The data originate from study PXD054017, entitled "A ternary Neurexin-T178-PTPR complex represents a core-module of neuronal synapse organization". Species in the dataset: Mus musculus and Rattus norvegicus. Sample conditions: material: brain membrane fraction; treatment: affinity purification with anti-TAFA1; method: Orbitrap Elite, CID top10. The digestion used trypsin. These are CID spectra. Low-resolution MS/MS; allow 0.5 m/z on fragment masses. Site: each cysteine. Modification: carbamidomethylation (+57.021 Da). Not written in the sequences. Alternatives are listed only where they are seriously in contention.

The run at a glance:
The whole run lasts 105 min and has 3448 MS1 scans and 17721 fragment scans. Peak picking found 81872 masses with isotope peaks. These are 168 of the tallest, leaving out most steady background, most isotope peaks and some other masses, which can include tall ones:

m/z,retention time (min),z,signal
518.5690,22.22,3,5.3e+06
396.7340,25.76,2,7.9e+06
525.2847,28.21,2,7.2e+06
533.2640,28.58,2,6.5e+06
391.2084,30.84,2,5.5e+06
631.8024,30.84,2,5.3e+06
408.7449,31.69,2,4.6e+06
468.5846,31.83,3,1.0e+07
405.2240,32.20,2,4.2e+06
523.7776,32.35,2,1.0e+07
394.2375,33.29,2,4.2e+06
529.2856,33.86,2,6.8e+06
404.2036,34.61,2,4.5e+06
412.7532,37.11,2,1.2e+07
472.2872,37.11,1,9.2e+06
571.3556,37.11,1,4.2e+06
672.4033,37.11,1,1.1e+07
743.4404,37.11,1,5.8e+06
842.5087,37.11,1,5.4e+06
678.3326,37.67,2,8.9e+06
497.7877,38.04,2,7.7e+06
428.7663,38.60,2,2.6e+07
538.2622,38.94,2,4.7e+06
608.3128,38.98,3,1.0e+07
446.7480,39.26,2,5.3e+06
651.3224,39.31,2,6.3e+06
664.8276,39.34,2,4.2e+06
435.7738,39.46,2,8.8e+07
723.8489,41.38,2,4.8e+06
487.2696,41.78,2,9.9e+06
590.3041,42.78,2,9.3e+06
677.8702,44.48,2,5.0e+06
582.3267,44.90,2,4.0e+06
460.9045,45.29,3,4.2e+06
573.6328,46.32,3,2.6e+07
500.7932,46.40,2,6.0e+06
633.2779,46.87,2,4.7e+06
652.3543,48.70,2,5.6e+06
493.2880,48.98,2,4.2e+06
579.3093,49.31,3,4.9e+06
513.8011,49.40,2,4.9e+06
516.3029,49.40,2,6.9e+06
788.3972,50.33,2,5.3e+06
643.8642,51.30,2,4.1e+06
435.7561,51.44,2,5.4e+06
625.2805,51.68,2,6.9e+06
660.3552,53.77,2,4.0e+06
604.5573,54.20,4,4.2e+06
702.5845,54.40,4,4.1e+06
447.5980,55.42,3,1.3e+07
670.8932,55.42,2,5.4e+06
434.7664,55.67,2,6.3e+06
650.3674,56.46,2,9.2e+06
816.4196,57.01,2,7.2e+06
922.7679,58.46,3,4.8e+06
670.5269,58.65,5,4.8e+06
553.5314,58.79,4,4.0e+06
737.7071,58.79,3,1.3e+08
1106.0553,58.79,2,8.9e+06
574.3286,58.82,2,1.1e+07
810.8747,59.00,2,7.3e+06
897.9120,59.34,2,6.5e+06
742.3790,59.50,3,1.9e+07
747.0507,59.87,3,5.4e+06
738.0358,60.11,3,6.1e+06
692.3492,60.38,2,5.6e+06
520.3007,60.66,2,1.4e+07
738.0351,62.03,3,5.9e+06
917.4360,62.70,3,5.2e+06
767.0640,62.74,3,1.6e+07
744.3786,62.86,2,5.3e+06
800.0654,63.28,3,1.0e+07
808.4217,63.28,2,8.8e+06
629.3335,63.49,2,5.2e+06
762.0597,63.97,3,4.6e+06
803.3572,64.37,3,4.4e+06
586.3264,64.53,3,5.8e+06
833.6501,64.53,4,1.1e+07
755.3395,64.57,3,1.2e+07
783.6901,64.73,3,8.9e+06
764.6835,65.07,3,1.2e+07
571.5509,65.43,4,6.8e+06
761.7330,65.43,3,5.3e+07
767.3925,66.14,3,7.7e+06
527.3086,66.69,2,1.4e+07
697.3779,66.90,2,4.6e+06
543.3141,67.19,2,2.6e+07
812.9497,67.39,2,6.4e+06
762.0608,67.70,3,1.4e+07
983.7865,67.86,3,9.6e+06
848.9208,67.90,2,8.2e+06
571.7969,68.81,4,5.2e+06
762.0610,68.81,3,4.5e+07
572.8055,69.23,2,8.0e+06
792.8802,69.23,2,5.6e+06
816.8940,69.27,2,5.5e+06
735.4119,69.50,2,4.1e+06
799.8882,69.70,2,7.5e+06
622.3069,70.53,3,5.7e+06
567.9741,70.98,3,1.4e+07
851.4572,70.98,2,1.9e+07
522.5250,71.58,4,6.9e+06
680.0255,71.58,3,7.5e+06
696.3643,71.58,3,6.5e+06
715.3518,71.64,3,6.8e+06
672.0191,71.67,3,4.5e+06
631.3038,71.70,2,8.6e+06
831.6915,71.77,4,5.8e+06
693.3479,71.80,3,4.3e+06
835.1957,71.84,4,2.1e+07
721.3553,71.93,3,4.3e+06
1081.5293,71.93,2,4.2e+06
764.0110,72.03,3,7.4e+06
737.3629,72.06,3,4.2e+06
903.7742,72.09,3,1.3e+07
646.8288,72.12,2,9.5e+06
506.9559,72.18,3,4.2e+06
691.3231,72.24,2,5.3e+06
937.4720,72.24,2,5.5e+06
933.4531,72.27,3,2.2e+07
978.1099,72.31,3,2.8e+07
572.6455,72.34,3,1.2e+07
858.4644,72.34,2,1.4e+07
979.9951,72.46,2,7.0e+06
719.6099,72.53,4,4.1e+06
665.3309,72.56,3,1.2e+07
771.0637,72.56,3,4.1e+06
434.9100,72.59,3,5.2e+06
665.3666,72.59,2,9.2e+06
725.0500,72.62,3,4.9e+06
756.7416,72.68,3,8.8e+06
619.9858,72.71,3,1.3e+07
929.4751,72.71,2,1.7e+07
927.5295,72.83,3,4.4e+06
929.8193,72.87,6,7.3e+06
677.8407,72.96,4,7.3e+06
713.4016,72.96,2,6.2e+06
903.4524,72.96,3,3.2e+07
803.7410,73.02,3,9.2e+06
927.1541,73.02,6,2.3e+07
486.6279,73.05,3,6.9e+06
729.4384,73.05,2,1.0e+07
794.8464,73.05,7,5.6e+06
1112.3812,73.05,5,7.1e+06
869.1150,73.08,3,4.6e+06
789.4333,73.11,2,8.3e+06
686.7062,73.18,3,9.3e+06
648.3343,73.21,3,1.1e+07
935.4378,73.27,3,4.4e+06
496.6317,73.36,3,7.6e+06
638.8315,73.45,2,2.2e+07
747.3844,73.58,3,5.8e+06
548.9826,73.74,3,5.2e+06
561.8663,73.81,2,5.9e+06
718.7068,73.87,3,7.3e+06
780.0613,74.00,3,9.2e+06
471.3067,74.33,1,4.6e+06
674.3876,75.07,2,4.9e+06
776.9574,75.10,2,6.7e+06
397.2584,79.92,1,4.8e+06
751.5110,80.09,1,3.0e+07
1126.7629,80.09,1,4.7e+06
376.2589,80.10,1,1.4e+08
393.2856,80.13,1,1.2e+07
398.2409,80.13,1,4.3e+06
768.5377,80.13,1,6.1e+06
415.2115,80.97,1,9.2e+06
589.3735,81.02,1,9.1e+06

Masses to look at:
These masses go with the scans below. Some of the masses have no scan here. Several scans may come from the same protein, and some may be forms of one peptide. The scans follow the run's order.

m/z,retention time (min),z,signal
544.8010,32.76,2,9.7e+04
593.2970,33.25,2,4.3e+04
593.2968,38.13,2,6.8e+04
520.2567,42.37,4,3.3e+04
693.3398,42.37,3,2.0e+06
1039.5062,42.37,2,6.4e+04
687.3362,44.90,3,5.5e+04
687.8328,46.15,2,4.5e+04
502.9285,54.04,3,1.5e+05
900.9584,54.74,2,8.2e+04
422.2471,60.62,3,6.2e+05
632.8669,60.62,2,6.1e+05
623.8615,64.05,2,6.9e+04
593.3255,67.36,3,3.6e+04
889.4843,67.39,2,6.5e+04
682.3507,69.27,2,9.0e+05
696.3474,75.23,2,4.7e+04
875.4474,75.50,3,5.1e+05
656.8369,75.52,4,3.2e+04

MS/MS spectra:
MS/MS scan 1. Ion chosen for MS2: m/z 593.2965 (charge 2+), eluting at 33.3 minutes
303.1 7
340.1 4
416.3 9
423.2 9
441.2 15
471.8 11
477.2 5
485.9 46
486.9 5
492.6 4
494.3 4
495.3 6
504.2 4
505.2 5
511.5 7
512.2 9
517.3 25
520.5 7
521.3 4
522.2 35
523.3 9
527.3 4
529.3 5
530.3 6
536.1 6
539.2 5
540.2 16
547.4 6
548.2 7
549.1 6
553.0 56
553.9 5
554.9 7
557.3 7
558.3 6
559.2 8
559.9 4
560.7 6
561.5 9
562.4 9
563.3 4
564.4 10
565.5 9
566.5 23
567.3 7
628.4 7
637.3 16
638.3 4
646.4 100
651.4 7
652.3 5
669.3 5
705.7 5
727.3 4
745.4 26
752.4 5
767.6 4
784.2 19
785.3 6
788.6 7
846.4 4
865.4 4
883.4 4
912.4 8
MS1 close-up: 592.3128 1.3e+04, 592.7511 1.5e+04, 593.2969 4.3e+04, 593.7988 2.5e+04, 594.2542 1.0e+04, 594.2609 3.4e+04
Assigned peaks:
- y2, 303.1
- y3, 416.3
- y4, 517.3
- y5, 646.4
- y6, 745.4
- y7, 846.4
- b3, 340.1
- b4, 441.2
- b5, 540.2
- b6, 669.3
- b8, 883.4
- y5-18, 628.4
- y8-18(2+), 471.8
- b4-18, 423.2
- b5-18, 522.2
- b6-18, 651.4
- b7-18, 752.4
- b8-18, 865.4
- a5, 512.2
- b5-18 M+1, 523.3
Sequence: D(-18.01)QNTVETLQR
ID confidence: 0.50
Close rivals: DQNT(-18.01)VETLQR (0.30); something else (0.20)
Source protein: Spectrin beta chain, non-erythrocytic 1 (Sptbn1, Q62261)

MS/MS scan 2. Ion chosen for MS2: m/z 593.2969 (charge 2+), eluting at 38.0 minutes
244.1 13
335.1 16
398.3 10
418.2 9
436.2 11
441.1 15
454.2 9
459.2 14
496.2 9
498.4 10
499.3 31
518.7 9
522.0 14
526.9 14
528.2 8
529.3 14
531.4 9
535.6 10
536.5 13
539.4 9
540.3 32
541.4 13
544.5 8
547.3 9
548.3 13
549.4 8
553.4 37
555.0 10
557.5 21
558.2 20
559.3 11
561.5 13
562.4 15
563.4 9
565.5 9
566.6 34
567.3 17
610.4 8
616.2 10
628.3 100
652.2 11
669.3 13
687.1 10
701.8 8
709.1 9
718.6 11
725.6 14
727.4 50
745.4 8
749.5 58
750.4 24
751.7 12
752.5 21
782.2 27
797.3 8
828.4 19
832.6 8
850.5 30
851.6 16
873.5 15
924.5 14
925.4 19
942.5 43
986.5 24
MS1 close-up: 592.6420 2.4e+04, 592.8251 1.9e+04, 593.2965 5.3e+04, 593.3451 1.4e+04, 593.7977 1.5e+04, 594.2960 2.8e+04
Assigned peaks:
- y4, 499.3
- y5, 628.3
- y6, 727.4
- y7, 828.4
- y8, 942.5
- b2, 244.1
- b4, 459.2
- y3-18, 398.3
- y5-18, 610.4
- y8-18, 924.5
- y8-17, 925.4
- b4-18, 441.1
- b5-18, 540.3
- b6-18, 669.3
- b5-18 M+1, 541.4
Sequence: DQNTVET(-18.01)LQR
ID confidence: 0.70
Close rivals: DQNTVE(-18.01)TLQR (0.10); something else (0.20)
Source protein: Spectrin beta chain, non-erythrocytic 1 (Sptbn1, Q62261), if the peptide is right

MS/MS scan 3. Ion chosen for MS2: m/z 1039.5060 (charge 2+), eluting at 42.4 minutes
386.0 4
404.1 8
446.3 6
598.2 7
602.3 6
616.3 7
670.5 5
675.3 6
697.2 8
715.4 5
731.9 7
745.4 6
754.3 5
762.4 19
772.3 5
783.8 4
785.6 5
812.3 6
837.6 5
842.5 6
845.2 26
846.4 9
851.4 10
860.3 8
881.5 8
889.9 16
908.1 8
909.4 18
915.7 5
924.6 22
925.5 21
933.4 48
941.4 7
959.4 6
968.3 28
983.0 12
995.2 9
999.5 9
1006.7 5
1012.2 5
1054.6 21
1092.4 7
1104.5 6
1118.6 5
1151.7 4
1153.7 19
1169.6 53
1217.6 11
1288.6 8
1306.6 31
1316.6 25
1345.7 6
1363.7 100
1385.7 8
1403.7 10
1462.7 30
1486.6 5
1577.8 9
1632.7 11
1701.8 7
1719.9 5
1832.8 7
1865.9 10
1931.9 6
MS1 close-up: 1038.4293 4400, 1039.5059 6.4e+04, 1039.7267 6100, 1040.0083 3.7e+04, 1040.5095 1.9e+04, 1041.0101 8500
Assigned peaks:
- y4, 446.3
- y6, 675.3
- y7, 762.4
- y8, 925.5
- y9, 1054.6
- y10, 1169.6
- y11, 1306.6
- y12, 1363.7
- y13, 1462.7
- y13(2+), 731.9
- y14, 1577.8
- y16(2+), 889.9
- y17, 1865.9
- y17(2+), 933.4
- y18(2+), 983.0
- b6, 616.3
- b7, 715.4
- b8, 772.3
- b9, 909.4
- b11, 1153.7
- b12, 1316.6
- b13, 1403.7
- b15, 1632.7
- b16, 1719.9
- b16(2+), 860.3
- b17, 1832.8
- b18, 1931.9
- y7-17, 745.4
- y10-18, 1151.7
- y12-18, 1345.7
- y17-18(2+), 924.6
- b6-18, 598.2
- b8-18, 754.3
- b13-18, 1385.7
- b14-18, 1486.6
- b16-18, 1701.8
- b17-18(2+), 908.1
- y11-18 or a12, 1288.6
Sequence: IVSSNDVGHDEYSTQSLVK
ID confidence: 0.99
Source protein: Spectrin beta chain, non-erythrocytic 1 (Sptbn1, Q62261)

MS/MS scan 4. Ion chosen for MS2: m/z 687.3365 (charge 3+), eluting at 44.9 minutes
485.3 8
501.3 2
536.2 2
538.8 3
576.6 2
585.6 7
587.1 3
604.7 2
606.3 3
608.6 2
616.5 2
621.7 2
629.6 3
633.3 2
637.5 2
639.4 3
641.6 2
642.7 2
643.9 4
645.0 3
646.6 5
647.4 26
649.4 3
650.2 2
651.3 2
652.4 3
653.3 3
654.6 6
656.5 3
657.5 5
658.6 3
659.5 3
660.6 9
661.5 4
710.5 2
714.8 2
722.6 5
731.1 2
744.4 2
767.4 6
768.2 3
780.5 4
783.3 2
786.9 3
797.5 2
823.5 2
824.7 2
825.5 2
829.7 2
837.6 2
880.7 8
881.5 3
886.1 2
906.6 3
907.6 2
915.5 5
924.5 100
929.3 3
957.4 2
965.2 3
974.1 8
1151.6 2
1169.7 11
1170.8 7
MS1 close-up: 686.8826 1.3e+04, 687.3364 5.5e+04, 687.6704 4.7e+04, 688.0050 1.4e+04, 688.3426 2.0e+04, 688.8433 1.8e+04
Assigned peaks: no ion series assigned
Sequence: unidentified

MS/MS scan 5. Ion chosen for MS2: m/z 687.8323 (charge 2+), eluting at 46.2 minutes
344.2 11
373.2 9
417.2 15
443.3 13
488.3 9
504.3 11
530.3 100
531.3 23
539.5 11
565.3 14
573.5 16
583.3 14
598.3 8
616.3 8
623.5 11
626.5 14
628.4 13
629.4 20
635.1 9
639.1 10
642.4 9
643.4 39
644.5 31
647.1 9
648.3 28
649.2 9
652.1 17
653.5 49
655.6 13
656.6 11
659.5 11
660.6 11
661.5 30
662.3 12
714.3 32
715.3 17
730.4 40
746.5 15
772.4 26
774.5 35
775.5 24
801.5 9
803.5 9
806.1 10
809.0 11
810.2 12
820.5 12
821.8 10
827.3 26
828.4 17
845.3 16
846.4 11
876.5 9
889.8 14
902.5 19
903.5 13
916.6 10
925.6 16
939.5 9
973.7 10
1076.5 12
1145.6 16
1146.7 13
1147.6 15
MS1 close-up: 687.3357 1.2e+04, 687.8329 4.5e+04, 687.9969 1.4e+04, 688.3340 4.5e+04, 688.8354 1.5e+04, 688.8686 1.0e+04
Assigned peaks:
- y4, 443.3
- y5, 530.3
- y6, 643.4
- y7, 774.5
- y8, 902.5
- y11(2+), 623.5
- b7, 845.3
- b5-18, 583.3
- b6-18, 714.3
- b3 or y3, 344.2
- y5 M+1, 531.3
- b7 M+1, 846.4
- y8 M+1, 903.5
Sequence: EVDEQMLSVQS(-18.01)K
ID confidence: 0.80
Close rivals: EVDEQMLS(-18.01)VQSK (0.05); something else (0.15)
Source protein: Tubulin beta-4A chain (Tubb4a, Q9D6F9)

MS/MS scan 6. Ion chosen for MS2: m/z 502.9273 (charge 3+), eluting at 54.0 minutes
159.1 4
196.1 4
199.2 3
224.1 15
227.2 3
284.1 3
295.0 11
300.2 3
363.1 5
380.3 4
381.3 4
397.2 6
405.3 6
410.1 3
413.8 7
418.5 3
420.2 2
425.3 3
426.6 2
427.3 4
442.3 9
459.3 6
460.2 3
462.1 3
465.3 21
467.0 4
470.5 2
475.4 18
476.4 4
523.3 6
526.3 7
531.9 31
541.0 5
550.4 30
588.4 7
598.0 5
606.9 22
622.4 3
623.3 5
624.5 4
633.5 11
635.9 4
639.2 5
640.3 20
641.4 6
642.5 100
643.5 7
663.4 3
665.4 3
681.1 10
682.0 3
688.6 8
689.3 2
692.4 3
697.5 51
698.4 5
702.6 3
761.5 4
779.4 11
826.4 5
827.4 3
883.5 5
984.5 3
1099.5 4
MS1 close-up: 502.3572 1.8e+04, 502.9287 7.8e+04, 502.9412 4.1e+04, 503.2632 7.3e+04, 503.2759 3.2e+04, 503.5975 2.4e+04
Assigned peaks: no ion series assigned
Sequence: no reliable match

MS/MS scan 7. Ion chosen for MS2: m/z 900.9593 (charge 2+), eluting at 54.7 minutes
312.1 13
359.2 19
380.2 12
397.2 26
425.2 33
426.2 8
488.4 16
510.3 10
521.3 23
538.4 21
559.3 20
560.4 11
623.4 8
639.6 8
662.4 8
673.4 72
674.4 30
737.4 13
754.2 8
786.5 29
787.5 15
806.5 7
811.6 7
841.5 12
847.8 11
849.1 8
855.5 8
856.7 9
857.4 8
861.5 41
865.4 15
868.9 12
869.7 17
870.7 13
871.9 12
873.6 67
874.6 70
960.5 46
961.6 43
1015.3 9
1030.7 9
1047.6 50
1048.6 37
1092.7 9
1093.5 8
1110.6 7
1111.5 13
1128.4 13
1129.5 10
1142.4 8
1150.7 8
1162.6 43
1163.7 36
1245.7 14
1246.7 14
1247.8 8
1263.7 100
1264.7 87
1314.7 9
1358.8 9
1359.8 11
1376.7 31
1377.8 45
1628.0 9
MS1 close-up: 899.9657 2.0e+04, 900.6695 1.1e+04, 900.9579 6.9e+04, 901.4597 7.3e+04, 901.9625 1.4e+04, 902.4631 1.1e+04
Assigned peaks:
- y3, 359.2
- y4, 488.4
- y5, 559.3
- y6, 673.4
- y7, 786.5
- y8, 873.6
- y9, 960.5
- y10, 1047.6
- y11, 1162.6
- y12, 1263.7
- y13, 1376.7
- b3, 312.1
- b4, 425.2
- b5, 538.4
- b6, 639.6
- b8, 841.5
- y8-18, 855.5
- y12-18, 1245.7
- y12-18(2+), 623.4
- y13-18, 1358.8
- y16-18(2+), 857.4
- b5-17, 521.3
- b7-17, 737.4
- b11-18, 1110.6
- b11-17, 1111.5
- a4, 397.2
- a5, 510.3
- b4 M+1, 426.2
- y6 M+1, 674.4
- y7 M+1, 787.5
- y10 M+1, 1048.6
- y11 M+1, 1163.7
- y12-18 M+1, 1246.7
- y12 M+1, 1264.7
Sequence: S(-18.01)QNIITDSSSLNAEAIR
ID confidence: 0.75
Close rivals: something else (0.25)
Source protein: Spectrin beta chain, non-erythrocytic 1 (Sptbn1, Q62261), if the peptide is right

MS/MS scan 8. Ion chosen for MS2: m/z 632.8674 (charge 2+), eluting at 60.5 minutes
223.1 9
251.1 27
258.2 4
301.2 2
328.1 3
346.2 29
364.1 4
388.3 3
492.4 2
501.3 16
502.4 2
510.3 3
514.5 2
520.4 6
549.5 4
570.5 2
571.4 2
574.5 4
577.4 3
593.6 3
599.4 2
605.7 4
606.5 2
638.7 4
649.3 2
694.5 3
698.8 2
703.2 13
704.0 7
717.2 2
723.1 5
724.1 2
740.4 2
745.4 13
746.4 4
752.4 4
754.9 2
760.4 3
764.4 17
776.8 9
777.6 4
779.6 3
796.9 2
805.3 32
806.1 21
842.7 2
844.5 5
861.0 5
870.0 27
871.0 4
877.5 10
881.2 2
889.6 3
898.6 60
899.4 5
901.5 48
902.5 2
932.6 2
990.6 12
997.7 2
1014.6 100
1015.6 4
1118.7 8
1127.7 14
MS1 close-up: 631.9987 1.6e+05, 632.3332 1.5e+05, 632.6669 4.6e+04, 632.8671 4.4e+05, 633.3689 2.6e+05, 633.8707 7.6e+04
Assigned peaks:
- y3, 388.3
- y4, 501.3
- y6, 745.4
- y7, 844.5
- y8, 901.5
- y9, 1014.6
- y10, 1127.7
- b2, 251.1
- b3, 364.1
- b5, 520.4
- b6, 649.3
- b7, 764.4
- b8, 877.5
- b9, 990.6
- b10, 1118.7
- y2-17, 258.2
- b3-18, 346.2
- a2, 223.1
- a5, 492.4
- y8 M+1, 902.5
- y9 M+1, 1015.6
Sequence: HLLGVEDLLQK
ID confidence: 0.99
Source protein: Spectrin beta chain, non-erythrocytic 1 (Sptbn1, Q62261)

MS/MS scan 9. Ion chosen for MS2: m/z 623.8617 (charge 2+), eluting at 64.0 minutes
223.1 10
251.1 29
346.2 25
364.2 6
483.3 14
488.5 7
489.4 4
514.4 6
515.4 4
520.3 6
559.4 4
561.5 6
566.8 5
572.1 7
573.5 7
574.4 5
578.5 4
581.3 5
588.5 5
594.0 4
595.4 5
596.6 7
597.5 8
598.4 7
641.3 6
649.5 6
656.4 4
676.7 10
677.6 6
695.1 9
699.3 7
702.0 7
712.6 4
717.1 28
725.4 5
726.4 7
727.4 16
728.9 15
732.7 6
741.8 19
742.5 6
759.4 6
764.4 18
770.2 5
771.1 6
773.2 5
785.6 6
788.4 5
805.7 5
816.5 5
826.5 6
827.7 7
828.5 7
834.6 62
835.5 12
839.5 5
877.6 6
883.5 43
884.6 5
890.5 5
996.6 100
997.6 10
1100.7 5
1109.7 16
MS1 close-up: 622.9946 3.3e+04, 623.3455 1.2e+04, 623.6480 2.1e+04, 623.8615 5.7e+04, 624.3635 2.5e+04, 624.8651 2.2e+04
Assigned peaks: no ion series assigned
Sequence: unknown

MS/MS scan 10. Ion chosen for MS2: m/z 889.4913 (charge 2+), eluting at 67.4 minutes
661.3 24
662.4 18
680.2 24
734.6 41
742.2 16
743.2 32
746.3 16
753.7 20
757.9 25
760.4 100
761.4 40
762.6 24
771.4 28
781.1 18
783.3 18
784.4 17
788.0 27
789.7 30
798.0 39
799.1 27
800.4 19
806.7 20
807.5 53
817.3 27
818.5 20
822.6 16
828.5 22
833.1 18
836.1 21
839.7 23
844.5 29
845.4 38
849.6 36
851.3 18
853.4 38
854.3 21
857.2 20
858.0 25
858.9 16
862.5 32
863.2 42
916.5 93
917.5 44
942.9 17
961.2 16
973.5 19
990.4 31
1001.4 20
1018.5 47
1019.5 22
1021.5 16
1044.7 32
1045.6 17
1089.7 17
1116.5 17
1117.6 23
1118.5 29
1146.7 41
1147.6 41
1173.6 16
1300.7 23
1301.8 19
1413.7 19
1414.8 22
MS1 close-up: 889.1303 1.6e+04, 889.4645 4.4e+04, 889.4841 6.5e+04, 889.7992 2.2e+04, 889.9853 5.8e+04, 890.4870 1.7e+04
Assigned peaks:
- y6, 734.6
- y7, 862.5
- y9, 1018.5
- y10, 1117.6
- b6, 661.3
- b7, 760.4
- b8, 817.3
- b9, 916.5
- b10, 1044.7
- b12, 1300.7
- b13, 1413.7
- b8-17, 800.4
- b7 M+1, 761.4
- b9 M+1, 917.5
- y9 M+1, 1019.5
- b10 M+1, 1045.6
- b12 M+1, 1301.8
Sequence: KFANSLVGVQQQLQAF
ID confidence: 0.90
Source protein: Spectrin beta chain, non-erythrocytic 1 (Sptbn1, Q62261)

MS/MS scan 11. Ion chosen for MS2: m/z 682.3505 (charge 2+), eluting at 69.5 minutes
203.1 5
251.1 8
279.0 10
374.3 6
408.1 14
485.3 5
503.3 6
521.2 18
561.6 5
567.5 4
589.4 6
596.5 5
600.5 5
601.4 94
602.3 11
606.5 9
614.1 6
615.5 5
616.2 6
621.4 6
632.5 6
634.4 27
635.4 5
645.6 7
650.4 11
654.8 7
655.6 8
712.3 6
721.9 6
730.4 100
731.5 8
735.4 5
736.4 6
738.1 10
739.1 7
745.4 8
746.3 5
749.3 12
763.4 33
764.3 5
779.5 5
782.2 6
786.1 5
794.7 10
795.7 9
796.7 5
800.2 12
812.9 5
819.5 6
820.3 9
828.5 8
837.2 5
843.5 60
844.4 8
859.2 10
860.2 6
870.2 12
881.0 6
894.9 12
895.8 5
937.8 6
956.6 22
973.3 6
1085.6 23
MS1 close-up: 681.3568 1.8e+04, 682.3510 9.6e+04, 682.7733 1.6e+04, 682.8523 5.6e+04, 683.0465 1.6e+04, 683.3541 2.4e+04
Assigned peaks:
- y5, 601.4
- y6, 730.4
- y7, 843.5
- y8, 956.6
- y9, 1085.6
- b2, 279.0
- b3, 408.1
- b4, 521.2
- b5, 634.4
- b6, 763.4
- y3-17, 374.3
- b4-18, 503.3
- b5-18, 616.2
- b6-18, 745.4
- a2, 251.1
- a6, 735.4
- y5 M+1, 602.3
- b5 M+1, 635.4
- y6 M+1, 731.5
- b6 M+1, 764.3
- y7 M+1, 844.4
Sequence: FMELLEPLSER
ID confidence: 0.99
Source protein: Spectrin beta chain, non-erythrocytic 1 (Sptbn1, Q62261)

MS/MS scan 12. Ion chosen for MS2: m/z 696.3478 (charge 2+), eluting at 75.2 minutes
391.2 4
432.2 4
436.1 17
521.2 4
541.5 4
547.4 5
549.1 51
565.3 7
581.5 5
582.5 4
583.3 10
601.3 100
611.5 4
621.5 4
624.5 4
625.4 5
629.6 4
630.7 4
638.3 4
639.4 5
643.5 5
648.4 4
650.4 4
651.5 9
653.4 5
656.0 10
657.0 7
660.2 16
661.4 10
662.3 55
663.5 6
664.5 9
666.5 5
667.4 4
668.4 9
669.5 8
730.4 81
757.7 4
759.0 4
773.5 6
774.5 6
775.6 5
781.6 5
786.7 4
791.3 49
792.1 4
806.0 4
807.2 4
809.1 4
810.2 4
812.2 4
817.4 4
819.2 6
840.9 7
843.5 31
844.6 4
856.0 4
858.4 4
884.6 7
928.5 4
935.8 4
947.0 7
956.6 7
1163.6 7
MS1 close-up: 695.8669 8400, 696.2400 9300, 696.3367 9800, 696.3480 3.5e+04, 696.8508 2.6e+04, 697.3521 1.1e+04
Against scan 11, this peptide measures about 27.99 Da heavier. Recurring here: that scan's y5, y6 and y7. Shifted by that mass: scan 11's b3 to 436.1, b4 to 549.1, b5 to 662.3, b6 to 791.3.
Assigned peaks:
- y3, 391.2
- y5, 601.3
- y6, 730.4
- y7, 843.5
- b3, 436.1
- b4, 549.1
- b5, 662.3
- b6, 791.3
- y5-18, 583.3
- a4, 521.2
- b6 M+1, 792.1
- y7 M+1, 844.6
Sequence: (+27.99)-FMELLEPLSER
ID confidence: 0.90
Source protein: Spectrin beta chain, non-erythrocytic 1 (Sptbn1, Q62261)

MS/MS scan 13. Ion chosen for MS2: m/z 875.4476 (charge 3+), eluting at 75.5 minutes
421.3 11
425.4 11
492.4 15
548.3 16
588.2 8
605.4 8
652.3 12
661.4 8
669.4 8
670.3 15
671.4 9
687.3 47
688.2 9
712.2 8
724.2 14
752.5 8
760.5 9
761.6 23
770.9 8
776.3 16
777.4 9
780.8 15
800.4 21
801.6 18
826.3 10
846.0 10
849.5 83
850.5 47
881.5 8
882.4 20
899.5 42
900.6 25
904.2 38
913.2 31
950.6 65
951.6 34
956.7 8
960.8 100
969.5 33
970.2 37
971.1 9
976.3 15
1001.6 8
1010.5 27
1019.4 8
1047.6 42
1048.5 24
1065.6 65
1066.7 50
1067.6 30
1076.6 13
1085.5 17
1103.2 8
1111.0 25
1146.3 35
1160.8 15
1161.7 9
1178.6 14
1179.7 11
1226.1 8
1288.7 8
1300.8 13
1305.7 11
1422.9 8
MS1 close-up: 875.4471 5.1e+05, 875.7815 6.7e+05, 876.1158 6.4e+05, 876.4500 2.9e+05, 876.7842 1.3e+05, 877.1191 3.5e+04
Assigned peaks:
- y3, 421.3
- y4, 492.4
- y5, 605.4
- y6, 752.5
- y7, 849.5
- y7(2+), 425.4
- y8, 950.6
- y9, 1065.6
- y10, 1178.6
- y16(2+), 913.2
- y17(2+), 969.5
- y18(2+), 1019.4
- b6, 588.2
- b7, 687.3
- b8, 800.4
- b9, 899.5
- b10, 956.7
- b11, 1085.5
- b14(2+), 724.2
- b23(2+), 1226.1
- b7-18, 669.4
- b7-17, 670.3
- b9-18, 881.5
- b9-17, 882.4
- b19-18(2+), 1001.6
- b7-17 M+1, 671.4
- b7 M+1, 688.2
- y7 M+1, 850.5
- b9 M+1, 900.6
- y8 M+1, 951.6
- y9 M+1, 1066.7
- y10 M+1, 1179.7
Sequence: DAEASNVLVGEVDFLDTPFIAFVR
ID confidence: 0.99
Source protein: Electrogenic sodium bicarbonate cotransporter 1 (Slc4a4, O88343)

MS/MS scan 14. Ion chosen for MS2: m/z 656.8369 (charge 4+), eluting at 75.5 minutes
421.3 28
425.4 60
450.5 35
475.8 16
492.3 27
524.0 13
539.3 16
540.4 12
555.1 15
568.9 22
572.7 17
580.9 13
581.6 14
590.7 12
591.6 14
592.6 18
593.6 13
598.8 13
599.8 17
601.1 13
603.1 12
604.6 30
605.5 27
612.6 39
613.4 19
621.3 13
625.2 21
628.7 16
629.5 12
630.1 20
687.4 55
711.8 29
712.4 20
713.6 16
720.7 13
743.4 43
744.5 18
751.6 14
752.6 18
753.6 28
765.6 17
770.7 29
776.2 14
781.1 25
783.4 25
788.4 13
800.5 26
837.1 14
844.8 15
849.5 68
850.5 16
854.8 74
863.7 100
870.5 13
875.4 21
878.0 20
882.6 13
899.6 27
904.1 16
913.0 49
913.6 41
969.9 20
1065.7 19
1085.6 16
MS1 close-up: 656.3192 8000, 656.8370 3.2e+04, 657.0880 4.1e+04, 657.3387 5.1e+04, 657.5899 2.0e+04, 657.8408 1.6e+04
The same neutral mass as scan 13, at another charge and at about the same time. Recurring here: that scan's y3, y4, y6, y7, y7(2+), y9, y16(2+) and y17(2+).
Assigned peaks:
- y3, 421.3
- y4, 492.3
- y6, 752.6
- y7, 849.5
- y7(2+), 425.4
- y9, 1065.7
- y13(2+), 770.7
- y15(2+), 863.7
- y16(2+), 913.0
- y17(2+), 969.9
- b7, 687.4
- b8, 800.5
- b9, 899.6
- b9(2+), 450.5
- b11, 1085.6
- y7 M+1, 850.5
Sequence: DAEASNVLVGEVDFLDTPFIAFVR
ID confidence: 0.99
Source protein: Electrogenic sodium bicarbonate cotransporter 1 (Slc4a4, O88343)

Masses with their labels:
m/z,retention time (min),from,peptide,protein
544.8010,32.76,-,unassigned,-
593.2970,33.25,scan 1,D(-18.01)QNTVETLQR (site uncertain),Sptbn1
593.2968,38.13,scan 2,DQNTVET(-18.01)LQR (uncertain),"Sptbn1, if the peptide is right"
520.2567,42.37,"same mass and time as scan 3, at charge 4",IVSSNDVGHDEYSTQSLVK,Sptbn1
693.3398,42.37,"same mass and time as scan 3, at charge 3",IVSSNDVGHDEYSTQSLVK,Sptbn1
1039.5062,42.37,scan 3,IVSSNDVGHDEYSTQSLVK,Sptbn1
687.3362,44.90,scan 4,unassigned,-
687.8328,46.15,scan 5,EVDEQMLSVQS(-18.01)K (site uncertain),Tubb4a
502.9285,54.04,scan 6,unassigned,-
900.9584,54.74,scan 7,S(-18.01)QNIITDSSSLNAEAIR (uncertain),"Sptbn1, if the peptide is right"
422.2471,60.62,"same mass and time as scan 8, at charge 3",HLLGVEDLLQK,Sptbn1
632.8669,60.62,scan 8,HLLGVEDLLQK,Sptbn1
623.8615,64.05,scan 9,unassigned,-
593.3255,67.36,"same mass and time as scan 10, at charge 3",KFANSLVGVQQQLQAF,Sptbn1
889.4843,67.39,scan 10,KFANSLVGVQQQLQAF,Sptbn1
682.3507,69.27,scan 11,FMELLEPLSER,Sptbn1
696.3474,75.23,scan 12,(+27.99)-FMELLEPLSER,Sptbn1
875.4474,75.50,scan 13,DAEASNVLVGEVDFLDTPFIAFVR,Slc4a4
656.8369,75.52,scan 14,DAEASNVLVGEVDFLDTPFIAFVR,Slc4a4

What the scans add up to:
- Scans 1, 3, 8, 10, 11 and 12: 5 peptides of Spectrin beta chain, non-erythrocytic 1 (Sptbn1, Q62261). These scans cover residues 329-344, 559-569, 766-784, 1467-1477 and 1835-1844 of its 2363 residues. Scans 2 and 7 may belong here too.